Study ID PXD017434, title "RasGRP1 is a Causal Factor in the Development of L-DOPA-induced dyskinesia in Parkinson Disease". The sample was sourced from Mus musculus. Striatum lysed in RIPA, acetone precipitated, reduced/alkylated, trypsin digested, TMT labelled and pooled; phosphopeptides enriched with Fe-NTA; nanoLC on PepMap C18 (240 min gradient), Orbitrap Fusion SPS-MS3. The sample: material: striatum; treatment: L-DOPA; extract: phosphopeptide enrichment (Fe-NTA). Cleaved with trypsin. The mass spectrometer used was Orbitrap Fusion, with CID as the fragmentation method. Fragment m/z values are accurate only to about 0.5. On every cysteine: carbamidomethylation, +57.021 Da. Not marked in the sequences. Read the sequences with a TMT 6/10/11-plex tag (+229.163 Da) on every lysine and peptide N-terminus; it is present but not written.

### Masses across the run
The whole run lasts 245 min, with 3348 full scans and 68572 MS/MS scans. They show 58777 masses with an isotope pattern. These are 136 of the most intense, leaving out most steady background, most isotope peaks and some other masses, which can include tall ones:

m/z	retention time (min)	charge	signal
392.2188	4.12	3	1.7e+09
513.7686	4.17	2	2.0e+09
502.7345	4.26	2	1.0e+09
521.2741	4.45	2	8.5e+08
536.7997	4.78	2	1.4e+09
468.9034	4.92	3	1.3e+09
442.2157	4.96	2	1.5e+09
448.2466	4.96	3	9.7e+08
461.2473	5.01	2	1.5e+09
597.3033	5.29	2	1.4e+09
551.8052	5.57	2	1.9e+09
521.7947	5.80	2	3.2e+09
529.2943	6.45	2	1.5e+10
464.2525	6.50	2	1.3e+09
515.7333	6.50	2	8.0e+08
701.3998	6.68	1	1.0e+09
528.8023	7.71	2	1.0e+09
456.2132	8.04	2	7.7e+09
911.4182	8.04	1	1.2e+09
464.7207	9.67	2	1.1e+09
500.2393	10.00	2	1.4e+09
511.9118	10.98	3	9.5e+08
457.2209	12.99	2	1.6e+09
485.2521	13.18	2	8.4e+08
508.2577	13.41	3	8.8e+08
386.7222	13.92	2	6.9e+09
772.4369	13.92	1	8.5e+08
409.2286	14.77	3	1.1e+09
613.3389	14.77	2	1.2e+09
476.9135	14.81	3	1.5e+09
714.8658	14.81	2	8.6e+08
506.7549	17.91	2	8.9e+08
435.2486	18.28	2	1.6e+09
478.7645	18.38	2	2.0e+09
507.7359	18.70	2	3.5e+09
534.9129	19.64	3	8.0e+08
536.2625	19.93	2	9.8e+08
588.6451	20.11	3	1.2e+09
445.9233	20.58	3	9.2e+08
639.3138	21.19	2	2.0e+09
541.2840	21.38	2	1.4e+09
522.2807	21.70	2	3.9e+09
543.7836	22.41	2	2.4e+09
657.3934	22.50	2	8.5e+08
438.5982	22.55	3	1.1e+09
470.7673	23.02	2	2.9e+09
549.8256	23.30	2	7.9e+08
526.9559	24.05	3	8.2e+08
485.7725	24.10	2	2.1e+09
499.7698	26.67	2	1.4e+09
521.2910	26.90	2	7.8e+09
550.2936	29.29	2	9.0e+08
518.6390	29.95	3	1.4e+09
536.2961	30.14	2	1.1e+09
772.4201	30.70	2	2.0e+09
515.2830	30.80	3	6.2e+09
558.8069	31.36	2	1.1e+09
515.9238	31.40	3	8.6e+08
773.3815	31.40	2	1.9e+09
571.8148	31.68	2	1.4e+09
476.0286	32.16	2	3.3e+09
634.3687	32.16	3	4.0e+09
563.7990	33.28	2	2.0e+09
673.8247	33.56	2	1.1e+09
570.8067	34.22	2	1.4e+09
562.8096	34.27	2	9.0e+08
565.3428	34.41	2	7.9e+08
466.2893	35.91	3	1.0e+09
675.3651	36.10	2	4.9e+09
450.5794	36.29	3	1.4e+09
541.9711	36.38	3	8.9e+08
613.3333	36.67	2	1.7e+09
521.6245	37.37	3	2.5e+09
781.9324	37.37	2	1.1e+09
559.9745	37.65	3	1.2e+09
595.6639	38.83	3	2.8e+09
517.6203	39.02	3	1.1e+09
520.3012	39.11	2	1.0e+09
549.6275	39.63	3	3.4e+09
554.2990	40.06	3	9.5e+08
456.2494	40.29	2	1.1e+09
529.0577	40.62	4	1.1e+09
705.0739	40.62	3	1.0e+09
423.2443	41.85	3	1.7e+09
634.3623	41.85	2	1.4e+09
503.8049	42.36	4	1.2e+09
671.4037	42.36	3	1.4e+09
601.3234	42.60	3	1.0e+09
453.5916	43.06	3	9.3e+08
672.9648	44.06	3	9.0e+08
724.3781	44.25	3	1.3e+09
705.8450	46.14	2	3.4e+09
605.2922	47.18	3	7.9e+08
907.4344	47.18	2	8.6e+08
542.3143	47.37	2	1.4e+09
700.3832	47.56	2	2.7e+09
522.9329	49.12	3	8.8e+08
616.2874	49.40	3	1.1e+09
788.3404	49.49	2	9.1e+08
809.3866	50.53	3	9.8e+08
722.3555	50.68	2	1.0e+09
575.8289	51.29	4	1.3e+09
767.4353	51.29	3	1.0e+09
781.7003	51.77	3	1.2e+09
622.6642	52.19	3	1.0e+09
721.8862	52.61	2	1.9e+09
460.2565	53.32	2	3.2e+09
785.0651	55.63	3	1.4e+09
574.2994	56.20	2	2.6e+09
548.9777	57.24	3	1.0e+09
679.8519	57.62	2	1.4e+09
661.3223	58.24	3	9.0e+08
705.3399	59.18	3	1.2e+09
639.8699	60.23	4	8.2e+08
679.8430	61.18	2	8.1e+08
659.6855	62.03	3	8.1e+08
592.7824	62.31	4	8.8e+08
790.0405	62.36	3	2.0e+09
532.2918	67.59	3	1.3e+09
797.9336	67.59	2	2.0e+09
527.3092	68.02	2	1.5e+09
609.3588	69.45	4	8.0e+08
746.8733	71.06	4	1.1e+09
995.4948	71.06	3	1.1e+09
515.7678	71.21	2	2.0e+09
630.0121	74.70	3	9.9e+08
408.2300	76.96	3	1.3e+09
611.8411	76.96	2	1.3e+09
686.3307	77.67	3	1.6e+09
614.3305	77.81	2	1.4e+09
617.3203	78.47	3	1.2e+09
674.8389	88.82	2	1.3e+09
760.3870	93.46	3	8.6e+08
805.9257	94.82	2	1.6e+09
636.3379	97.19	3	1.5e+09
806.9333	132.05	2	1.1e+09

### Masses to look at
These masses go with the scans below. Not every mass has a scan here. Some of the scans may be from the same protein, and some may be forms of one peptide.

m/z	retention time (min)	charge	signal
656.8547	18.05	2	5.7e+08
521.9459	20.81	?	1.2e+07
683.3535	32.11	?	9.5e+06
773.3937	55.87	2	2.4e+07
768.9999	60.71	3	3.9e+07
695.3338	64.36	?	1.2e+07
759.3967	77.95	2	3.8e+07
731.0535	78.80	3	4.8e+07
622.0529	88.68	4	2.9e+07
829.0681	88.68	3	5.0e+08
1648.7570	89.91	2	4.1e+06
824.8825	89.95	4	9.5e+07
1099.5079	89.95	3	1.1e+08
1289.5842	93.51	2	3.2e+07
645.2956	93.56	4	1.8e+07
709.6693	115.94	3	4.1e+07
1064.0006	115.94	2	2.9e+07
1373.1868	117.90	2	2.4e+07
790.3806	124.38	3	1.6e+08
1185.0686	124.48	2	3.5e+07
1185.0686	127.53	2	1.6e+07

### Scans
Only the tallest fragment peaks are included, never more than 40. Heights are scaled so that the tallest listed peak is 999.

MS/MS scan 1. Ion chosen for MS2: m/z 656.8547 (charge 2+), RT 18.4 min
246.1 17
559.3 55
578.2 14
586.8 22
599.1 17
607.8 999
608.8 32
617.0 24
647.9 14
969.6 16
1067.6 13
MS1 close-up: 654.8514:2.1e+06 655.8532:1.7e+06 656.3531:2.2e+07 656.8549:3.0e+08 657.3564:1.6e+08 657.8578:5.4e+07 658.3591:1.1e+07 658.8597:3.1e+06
Annotation: precursor-H3PO4 2+ 607.8 | y5 559.3 | y2 246.1 | b5-H3PO4 969.6 | b5 1067.6
Candidate peptides:
1. KS(ph)PSEAR | probable, 90%

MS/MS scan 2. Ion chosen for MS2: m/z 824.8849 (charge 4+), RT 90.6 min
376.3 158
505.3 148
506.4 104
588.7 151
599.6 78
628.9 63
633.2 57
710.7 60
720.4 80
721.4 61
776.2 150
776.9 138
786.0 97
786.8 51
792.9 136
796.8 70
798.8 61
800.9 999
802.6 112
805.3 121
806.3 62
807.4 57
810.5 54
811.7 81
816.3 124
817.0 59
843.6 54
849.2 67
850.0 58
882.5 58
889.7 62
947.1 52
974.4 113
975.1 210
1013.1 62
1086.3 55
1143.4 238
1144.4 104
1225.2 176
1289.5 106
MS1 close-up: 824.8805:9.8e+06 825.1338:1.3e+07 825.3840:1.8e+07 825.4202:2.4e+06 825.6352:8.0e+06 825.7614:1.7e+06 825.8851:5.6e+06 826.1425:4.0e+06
Annotation: b16 2+ 1143.4 | y1 376.3 | y2 505.3 | b18 2+ 1289.5 | y4 720.4 | b7 2+ 599.6 | y14-H2O 2+ 1013.1 | y3 633.2 | y16 2+ 1086.3
Candidate peptides:
1. QKPENAAGS(ph)PDEEDYDYESQEK | probable, 85%

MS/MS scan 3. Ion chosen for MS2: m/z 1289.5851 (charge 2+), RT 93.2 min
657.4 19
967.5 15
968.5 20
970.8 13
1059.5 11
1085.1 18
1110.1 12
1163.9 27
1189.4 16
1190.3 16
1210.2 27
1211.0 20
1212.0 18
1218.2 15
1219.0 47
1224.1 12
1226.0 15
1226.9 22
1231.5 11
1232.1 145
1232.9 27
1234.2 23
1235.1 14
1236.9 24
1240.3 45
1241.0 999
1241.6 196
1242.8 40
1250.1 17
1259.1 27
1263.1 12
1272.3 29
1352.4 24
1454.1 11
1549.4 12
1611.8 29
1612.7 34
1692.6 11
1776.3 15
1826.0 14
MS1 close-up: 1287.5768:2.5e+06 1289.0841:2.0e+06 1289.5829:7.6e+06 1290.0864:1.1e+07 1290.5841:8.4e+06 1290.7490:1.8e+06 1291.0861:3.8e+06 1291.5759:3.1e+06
Annotation: precursor-H3PO4 2+ 1241.0 | y11 M+1 1612.7 | y11 1611.8 | y8 1352.4 | b4-H3PO4 657.4
Candidate peptides:
1. TTRS(ph)PDTSAYCYETMEK | favoured, 75%
2. TT(ph)RSPDTSAYCYETMEK | outside chance, 10%
3. T(ph)TRSPDTSAYCYETMEK | outside chance, 5%
These differ only in where the modification sits.

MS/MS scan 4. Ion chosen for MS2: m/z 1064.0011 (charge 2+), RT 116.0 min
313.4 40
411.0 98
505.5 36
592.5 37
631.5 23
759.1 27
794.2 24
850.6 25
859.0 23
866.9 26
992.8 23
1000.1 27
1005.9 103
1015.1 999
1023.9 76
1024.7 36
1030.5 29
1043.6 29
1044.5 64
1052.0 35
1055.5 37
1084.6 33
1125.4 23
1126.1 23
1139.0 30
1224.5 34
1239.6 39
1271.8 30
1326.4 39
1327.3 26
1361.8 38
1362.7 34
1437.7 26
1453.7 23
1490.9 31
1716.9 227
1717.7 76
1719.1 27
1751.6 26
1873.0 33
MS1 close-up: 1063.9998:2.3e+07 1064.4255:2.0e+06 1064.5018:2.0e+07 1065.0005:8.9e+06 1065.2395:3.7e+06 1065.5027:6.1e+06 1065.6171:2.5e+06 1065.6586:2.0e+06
Annotation: precursor-H3PO4 2+ 1015.1 | y13 1716.9 | b1 411.0 | y13 M+1 1717.7 | y10 1361.8 | y3 592.5 | y2 505.5 | y10 M+1 1362.7 | y7 1084.6 | y11 1490.9 | b7 1043.6 | b11-H3PO4 1437.7 | y13 2+ 859.0
Candidate peptides:
1. T(ph)PEEGGYSYEISEK | secure, 99%

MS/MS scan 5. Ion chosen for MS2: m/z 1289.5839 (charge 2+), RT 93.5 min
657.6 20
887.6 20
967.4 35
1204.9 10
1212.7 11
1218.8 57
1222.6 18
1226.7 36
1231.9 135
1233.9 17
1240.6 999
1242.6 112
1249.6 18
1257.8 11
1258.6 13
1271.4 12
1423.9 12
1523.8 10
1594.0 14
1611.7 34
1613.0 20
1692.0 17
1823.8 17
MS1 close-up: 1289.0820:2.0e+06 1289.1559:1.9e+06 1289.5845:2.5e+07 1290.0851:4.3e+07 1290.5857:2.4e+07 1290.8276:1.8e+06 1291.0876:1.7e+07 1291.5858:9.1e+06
Annotation: precursor-H3PO4 2+ 1240.6 | b9 1226.7 | b6 967.4 | y11 1611.7 | b4-H3PO4 657.6
Candidate peptides:
1. TTRS(ph)PDTSAYCYETMEK | favoured, 70%
2. TT(ph)RSPDTSAYCYETMEK | outside chance, 10%
3. T(ph)TRSPDTSAYCYETMEK | outside chance, 10%
These differ only in where the modification sits.

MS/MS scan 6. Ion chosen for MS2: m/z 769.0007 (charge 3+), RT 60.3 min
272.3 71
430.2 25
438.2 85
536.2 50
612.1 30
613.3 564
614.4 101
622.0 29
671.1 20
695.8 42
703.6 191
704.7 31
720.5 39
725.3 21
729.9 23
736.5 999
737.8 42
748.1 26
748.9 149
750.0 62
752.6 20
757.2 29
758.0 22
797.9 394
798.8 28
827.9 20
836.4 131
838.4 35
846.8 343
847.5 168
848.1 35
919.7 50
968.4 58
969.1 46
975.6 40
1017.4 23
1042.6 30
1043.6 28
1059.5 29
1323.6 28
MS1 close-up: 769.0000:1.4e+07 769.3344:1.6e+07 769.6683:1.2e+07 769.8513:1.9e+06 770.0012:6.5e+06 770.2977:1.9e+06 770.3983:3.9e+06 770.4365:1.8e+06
Annotation: precursor-H3PO4 3+ 736.5 | b3 613.3 | y14-H3PO4 2+ 797.9 | y14 2+ 846.8 | b13-H3PO4 2+ 836.4 | b3 M+1 614.4 | y4-H3PO4 or y10-H2O 3+ 438.2 | y2 272.3 | b15-H3PO4 2+ 968.4 | y4 536.2 | b7 975.6 | y6 2+ 430.2
Candidate peptides:
1. HMDPPPAPMQDRS(ph)PS(ph)PR | secure, 99%

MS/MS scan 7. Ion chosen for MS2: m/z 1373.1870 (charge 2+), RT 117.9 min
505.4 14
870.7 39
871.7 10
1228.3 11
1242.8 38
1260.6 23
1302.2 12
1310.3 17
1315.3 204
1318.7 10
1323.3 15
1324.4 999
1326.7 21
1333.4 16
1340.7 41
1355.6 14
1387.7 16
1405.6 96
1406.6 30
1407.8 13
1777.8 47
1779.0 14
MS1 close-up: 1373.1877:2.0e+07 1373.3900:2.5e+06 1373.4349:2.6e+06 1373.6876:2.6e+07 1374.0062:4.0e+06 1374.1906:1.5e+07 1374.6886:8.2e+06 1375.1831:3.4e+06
Annotation: precursor-H3PO4 2+ 1324.4 | y10 1405.6 | y13 1777.8 | b7 1340.7 | b4-H3PO4 870.7 | b7-H3PO4 1242.8 | y10 M+1 1406.6 | y10-H2O 1387.7 | y2 505.4 | y9 1318.7 | b4-H3PO4 M+1 871.7
Candidate peptides:
1. TIKS(ph)PCDSGYSYETIEK | favoured, 80%
2. T(ph)IKSPCDSGYSYETIEK | outside chance, 5%
These differ only in where the modification sits.

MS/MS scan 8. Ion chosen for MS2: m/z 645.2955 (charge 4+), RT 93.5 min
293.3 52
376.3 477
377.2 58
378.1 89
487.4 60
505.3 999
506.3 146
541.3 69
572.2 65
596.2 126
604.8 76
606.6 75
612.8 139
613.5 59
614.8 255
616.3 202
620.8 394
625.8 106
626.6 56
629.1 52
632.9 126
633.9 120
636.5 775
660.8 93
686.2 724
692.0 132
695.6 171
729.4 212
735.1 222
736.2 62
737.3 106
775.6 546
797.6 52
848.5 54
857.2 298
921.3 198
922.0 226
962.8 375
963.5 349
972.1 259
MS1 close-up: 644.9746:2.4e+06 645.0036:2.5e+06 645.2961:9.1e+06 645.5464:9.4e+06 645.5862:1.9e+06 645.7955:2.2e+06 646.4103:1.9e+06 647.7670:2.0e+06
Annotation: y2 505.3 | y3 636.5 | b11 2+ 775.6 | y1 376.3 | precursor-H3PO4 4+ 620.8 | b14-H2O 2+ 962.8 | b12 2+ 857.2 | b14 2+ 972.1 | b13 2+ 921.3 | b10 2+ 695.6 | y2 M+1 506.3 | y4 737.3 | b4 2+ or b5-H3PO4 2+ 378.1 | b9-H2O 2+ 604.8 | y2-H2O 487.4 | y1 M+1 377.2 | y11-H2O 2+ 797.6
Candidate peptides:
1. TTRS(ph)PDTSAYCYETMEK | uncertain, 40%
2. TTRSPDTS(ph)AYCYETMEK | outside chance, 25%
3. TTRSPDTSAY(ph)CYETMEK | outside chance, 10%
4. TTRSPDT(ph)SAYCYETMEK | outside chance, 10%
These differ only in where the modification sits.

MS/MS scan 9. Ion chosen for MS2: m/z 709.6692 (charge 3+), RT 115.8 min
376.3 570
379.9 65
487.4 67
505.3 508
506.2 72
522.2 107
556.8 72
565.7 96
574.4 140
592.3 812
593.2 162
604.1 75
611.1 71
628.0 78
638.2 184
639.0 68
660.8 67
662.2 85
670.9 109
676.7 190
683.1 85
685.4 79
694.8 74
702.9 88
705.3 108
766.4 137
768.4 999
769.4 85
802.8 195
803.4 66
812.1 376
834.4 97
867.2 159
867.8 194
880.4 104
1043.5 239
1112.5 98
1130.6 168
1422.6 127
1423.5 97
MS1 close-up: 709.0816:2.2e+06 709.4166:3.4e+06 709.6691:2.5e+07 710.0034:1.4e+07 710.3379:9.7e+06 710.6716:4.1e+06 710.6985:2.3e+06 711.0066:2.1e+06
The same neutral mass as scan 4, at another charge and at about the same time. Shared peaks include scan 4's b7, y2 and y3.
Annotation: b11 2+ 768.4 | y3 592.3 | y1 376.3 | y2 505.3 | b12 2+ 812.1 | b7 1043.5 | b12-H2O 2+ 802.8 | b9-H2O 2+ 638.2 | b8 1130.6 | y3 M+1 593.2 | y3-H2O 574.4 | b4 766.4 | b10 1422.6 | y4 705.3 | b7 2+ 522.2 | b6 880.4 | b8-H2O 1112.5 | y5 834.4 | b10 M+1 1423.5 | b8 2+ 565.7 | b10-H2O 2+ 702.9 | b8-H2O 2+ 556.8 | y2 M+1 506.2 | y2-H2O 487.4
Candidate peptides:
1. T(ph)PEEGGYSYEISEK | secure, 98%

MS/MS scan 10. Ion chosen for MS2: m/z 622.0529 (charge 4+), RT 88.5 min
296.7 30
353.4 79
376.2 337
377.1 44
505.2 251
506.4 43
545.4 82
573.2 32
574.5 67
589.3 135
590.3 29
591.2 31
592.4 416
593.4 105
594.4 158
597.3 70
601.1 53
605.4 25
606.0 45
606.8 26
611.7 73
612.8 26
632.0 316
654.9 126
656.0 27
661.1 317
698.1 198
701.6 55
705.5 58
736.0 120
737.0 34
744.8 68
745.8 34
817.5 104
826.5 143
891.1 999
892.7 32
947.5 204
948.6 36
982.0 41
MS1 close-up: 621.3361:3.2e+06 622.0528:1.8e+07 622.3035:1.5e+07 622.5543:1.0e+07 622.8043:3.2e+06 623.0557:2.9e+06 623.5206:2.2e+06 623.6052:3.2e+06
Annotation: b13 2+ 891.1 | y3 592.4 | y1 376.2 | y2 505.2 | b14 2+ 947.5 | b12 2+ 826.5 | b11-H2O 2+ 736.0 | y3 M+1 593.4 | b12-H2O 2+ or y5-NH3 817.5 | y4 2+ 353.4 | b11 2+ 744.8 | y4 705.5 | b10 2+ 701.6 | y1 M+1 377.1 | y2 M+1 506.4 | b8 2+ 591.2 | y3 2+ 296.7
Candidate peptides:
1. TTRT(ph)PEEGGYSYEISEK | outside chance, 35%
2. TTRTPEEGGYS(ph)YEISEK | outside chance, 25%
3. TTRTPEEGGY(ph)SYEISEK | outside chance, 20%
4. T(ph)TRTPEEGGYSYEISEK | outside chance, 10%
These differ only in where the modification sits.

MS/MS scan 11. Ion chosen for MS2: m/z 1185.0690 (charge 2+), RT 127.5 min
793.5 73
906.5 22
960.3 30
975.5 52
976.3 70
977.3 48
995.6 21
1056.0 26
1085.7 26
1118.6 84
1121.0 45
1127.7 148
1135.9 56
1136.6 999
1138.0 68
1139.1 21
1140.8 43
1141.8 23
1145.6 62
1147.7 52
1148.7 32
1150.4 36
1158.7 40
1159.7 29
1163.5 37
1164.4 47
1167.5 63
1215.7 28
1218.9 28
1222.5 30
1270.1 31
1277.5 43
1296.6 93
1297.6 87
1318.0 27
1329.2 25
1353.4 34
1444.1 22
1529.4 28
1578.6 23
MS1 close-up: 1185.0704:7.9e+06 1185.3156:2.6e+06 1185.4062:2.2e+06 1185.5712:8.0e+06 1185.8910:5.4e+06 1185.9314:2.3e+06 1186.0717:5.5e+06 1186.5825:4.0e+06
Annotation: y11 1296.6 | y11 M+1 1297.6 | y6 793.5 | b7-H3PO4 975.5 | b6 906.5 | y8 995.6
Candidate peptides:
1. ESSPLYS(ph)PGFSDSTSAAK | uncertain, 45%
2. ESSPLYSPGFS(ph)DSTSAAK | outside chance, 5%
These differ only in where the modification sits.

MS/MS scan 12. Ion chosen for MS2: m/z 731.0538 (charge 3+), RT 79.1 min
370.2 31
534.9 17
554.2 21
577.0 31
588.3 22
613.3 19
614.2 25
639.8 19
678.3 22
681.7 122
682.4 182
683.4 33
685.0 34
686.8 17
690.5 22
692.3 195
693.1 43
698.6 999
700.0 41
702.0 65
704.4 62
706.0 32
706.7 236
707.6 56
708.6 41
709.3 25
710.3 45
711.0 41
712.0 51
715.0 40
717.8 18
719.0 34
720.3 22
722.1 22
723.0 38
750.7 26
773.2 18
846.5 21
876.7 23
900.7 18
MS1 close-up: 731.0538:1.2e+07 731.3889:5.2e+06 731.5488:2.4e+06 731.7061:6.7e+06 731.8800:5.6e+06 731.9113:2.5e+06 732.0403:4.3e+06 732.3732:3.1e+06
Annotation: precursor-H3PO4 3+ 698.6 | y5 692.3 | y9 2+ 723.0
Candidate peptides:
1. DLTTSS(ph)VEKDSGGK | uncertain, 40%
2. DLTTS(ph)SVEKDSGGK | outside chance, 20%
3. DLTTSSVEKDS(ph)GGK | outside chance, 10%
4. DLT(ph)TSSVEKDSGGK | outside chance, 10%
These differ only in where the modification sits.

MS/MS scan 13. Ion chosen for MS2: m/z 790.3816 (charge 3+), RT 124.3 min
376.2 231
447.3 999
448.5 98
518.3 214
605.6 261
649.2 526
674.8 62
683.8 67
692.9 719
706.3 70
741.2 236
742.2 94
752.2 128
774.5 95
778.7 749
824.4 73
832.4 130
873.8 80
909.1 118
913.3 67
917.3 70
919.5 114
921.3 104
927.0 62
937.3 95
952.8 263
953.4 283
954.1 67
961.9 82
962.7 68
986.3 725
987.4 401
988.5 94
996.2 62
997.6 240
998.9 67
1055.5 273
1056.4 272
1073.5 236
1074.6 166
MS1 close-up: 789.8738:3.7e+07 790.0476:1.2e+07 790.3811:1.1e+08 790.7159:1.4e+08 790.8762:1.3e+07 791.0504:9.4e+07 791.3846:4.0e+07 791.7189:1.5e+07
Annotation: y2 447.3 | b6 986.3 | y11 2+ 649.2 | b6 M+1 987.4 | b7-H2O 1055.5 | b17 2+ 997.6 | b7 1073.5 | y1 376.2 | y3 518.3 | b7 M+1 1074.6 | b13 2+ 832.4 | b16 2+ 961.9 | b14-H2O 2+ 873.8 | b15-H2O 2+ 917.3 | y5 706.3
Candidate peptides:
1. ESS(ph)PLYSPGFSDSTSAAK | favoured, 65%
2. ES(ph)SPLYSPGFSDSTSAAK | outside chance, 15%
3. ESSPLY(ph)SPGFSDSTSAAK | outside chance, 5%
These differ only in where the modification sits.

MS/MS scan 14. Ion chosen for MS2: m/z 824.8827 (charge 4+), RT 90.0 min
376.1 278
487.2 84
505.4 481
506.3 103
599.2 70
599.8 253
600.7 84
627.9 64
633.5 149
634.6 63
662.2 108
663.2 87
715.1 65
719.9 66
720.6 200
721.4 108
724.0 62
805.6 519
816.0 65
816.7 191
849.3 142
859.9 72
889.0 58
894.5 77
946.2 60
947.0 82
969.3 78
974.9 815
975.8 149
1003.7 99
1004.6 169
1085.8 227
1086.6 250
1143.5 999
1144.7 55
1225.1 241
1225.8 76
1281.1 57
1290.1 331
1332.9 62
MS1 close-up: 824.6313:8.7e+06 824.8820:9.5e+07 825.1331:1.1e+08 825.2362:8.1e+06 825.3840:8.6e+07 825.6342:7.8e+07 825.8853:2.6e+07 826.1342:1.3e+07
The same precursor as scan 2. Recurring here: that scan's b7 2+, b16 2+, y1, y2, y3 and y4.
Annotation: b16 2+ 1143.5 | y2 505.4 | y1 376.1 | b7 2+ 599.8 | b15 2+ or y16 2+ 1085.8 | y4 720.6 | y3 633.5 | y5 849.3 | y4 M+1 721.4 | y2 M+1 506.3 | y2-H2O 487.2 | b8 2+ 627.9 | y3 M+1 634.6 | b19 2+ 1332.9
Candidate peptides:
1. QKPENAAGS(ph)PDEEDYDYESQEK | probable, 95%

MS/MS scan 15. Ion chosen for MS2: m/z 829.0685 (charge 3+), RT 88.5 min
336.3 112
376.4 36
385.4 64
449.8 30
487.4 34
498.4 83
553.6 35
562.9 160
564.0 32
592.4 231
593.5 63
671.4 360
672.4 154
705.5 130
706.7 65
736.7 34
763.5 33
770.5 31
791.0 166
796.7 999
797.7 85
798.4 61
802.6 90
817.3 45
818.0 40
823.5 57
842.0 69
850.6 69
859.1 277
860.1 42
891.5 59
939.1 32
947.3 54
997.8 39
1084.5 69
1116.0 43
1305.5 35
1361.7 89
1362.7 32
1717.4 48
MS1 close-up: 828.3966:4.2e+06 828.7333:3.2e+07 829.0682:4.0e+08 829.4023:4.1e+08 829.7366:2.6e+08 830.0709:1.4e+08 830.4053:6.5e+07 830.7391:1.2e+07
Against scan 4, this peptide measures about 358.20 Da heavier. Recurring here: scan 4's y3, y7, y10 and y13 2+.
Annotation: precursor-H3PO4 3+ 796.7 | b4-H3PO4 671.4 | y13 2+ 859.1 | y3 592.4 | b7 2+ 562.9 | b4-H3PO4 M+1 672.4 | y4 705.5 | b4-H3PO4 2+ 336.3 | y10 1361.7 | b6 2+ 498.4 | y7 1084.5 | b13-H3PO4 2+ 842.0 | y4 M+1 706.7 | y3 M+1 593.5 | b14 2+ 947.3 | y6 997.8 | y1 376.4 | y2-H2O 487.4 | y10 M+1 1362.7
Candidate peptides:
1. TTRT(ph)PEEGGYSYEISEK | favoured, 70%
2. TT(ph)RTPEEGGYSYEISEK | outside chance, 15%
3. T(ph)TRTPEEGGYSYEISEK | outside chance, 15%
These differ only in where the modification sits.

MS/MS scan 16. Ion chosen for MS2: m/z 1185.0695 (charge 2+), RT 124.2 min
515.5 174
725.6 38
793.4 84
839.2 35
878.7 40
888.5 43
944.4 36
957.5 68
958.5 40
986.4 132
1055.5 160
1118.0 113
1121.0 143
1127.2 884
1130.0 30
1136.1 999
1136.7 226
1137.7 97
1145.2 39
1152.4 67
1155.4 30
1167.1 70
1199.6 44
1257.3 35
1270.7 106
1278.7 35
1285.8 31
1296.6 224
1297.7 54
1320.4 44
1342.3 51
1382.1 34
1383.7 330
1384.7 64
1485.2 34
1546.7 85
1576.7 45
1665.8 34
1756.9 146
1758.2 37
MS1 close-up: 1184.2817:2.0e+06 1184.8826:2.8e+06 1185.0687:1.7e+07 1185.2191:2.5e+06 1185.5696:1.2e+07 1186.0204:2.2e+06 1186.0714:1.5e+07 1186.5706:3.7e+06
Annotation: precursor-H3PO4 2+ 1136.1 | y12 1383.7 | y11 1296.6 | b7-H2O 1055.5 | y15 1756.9 | b6 986.4 | y13 1546.7 | y6 793.4 | b8-H2O 1152.4 | y12 M+1 1384.7 | y11 M+1 1297.7 | b12 1576.7 | y10 1199.6 | b6-H3PO4 888.5 | y11-H2O 1278.7
Candidate peptides:
1. ESS(ph)PLYSPGFSDSTSAAK | favoured, 80%
2. ES(ph)SPLYSPGFSDSTSAAK | outside chance, 10%
These differ only in where the modification sits.

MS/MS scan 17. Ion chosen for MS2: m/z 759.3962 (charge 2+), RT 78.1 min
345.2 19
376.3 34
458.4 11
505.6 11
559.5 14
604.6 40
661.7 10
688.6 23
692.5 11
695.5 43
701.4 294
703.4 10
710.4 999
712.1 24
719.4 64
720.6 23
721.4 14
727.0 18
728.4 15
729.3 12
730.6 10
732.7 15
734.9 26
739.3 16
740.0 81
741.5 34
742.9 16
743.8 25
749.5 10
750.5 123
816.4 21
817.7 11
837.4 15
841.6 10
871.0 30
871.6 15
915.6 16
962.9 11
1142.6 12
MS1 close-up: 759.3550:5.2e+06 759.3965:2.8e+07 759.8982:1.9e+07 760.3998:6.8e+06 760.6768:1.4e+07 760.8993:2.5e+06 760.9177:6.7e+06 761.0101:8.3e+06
Annotation: precursor-H3PO4 2+ 710.4 | precursor-H2O 2+ 750.5 | y3 604.6 | y1 376.3 | b6-H3PO4 816.4
Candidate peptides:
1. DLTT(ph)SSVEK | uncertain, 45%
2. DLTTS(ph)SVEK | outside chance, 30%
3. DLTTSS(ph)VEK | outside chance, 20%
These differ only in where the modification sits.

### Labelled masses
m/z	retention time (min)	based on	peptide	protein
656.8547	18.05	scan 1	KS(ph)PSEAR	Map1b
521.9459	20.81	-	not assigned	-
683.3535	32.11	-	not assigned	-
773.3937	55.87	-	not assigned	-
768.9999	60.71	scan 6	HMDPPPAPMQDRS(ph)PS(ph)PR	Map1b
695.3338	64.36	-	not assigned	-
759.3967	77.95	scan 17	DLTT(ph)SSVEK (site uncertain)	Map1b
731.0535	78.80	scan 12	DLTTSS(ph)VEKDSGGK (only a guess)	Map1b, if the peptide is right
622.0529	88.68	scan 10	TTRT(ph)PEEGGYSYEISEK (site uncertain)	Map1b
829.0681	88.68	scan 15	TTRT(ph)PEEGGYSYEISEK (site uncertain)	Map1b
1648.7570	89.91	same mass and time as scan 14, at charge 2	QKPENAAGS(ph)PDEEDYDYESQEK	Map1b
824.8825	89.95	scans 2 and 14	QKPENAAGS(ph)PDEEDYDYESQEK	Map1b
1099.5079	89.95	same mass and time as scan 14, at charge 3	QKPENAAGS(ph)PDEEDYDYESQEK	Map1b
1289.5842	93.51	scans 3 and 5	TTRS(ph)PDTSAYCYETMEK (site uncertain)	Map1b
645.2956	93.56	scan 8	TTRS(ph)PDTSAYCYETMEK (site uncertain)	Map1b
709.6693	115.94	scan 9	T(ph)PEEGGYSYEISEK	Map1b
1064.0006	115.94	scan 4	T(ph)PEEGGYSYEISEK	Map1b
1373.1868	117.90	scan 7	TIKS(ph)PCDSGYSYETIEK (site uncertain)	Map1b
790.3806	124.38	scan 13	ESS(ph)PLYSPGFSDSTSAAK (site uncertain)	Map1b
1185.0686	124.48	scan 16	ESS(ph)PLYSPGFSDSTSAAK (site uncertain)	Map1b
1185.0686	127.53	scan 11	ESSPLYS(ph)PGFSDSTSAAK (only a guess)	Map1b, if the peptide is right

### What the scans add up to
- Scans 1, 2, 3, 4, 5, 6, 7, 8, 9, 10, 13, 14, 15, 16 and 17: 9 peptides of Microtubule-associated protein 1B (Map1b, P14873). These scans cover residues 1787-1804, 1846-1854, 1869-1890, 1908-1924, 1942-1958, 2027-2043, 2067-2073 and 2193-2209 of its 2464 residues. Scans 11 and 12 may belong here too.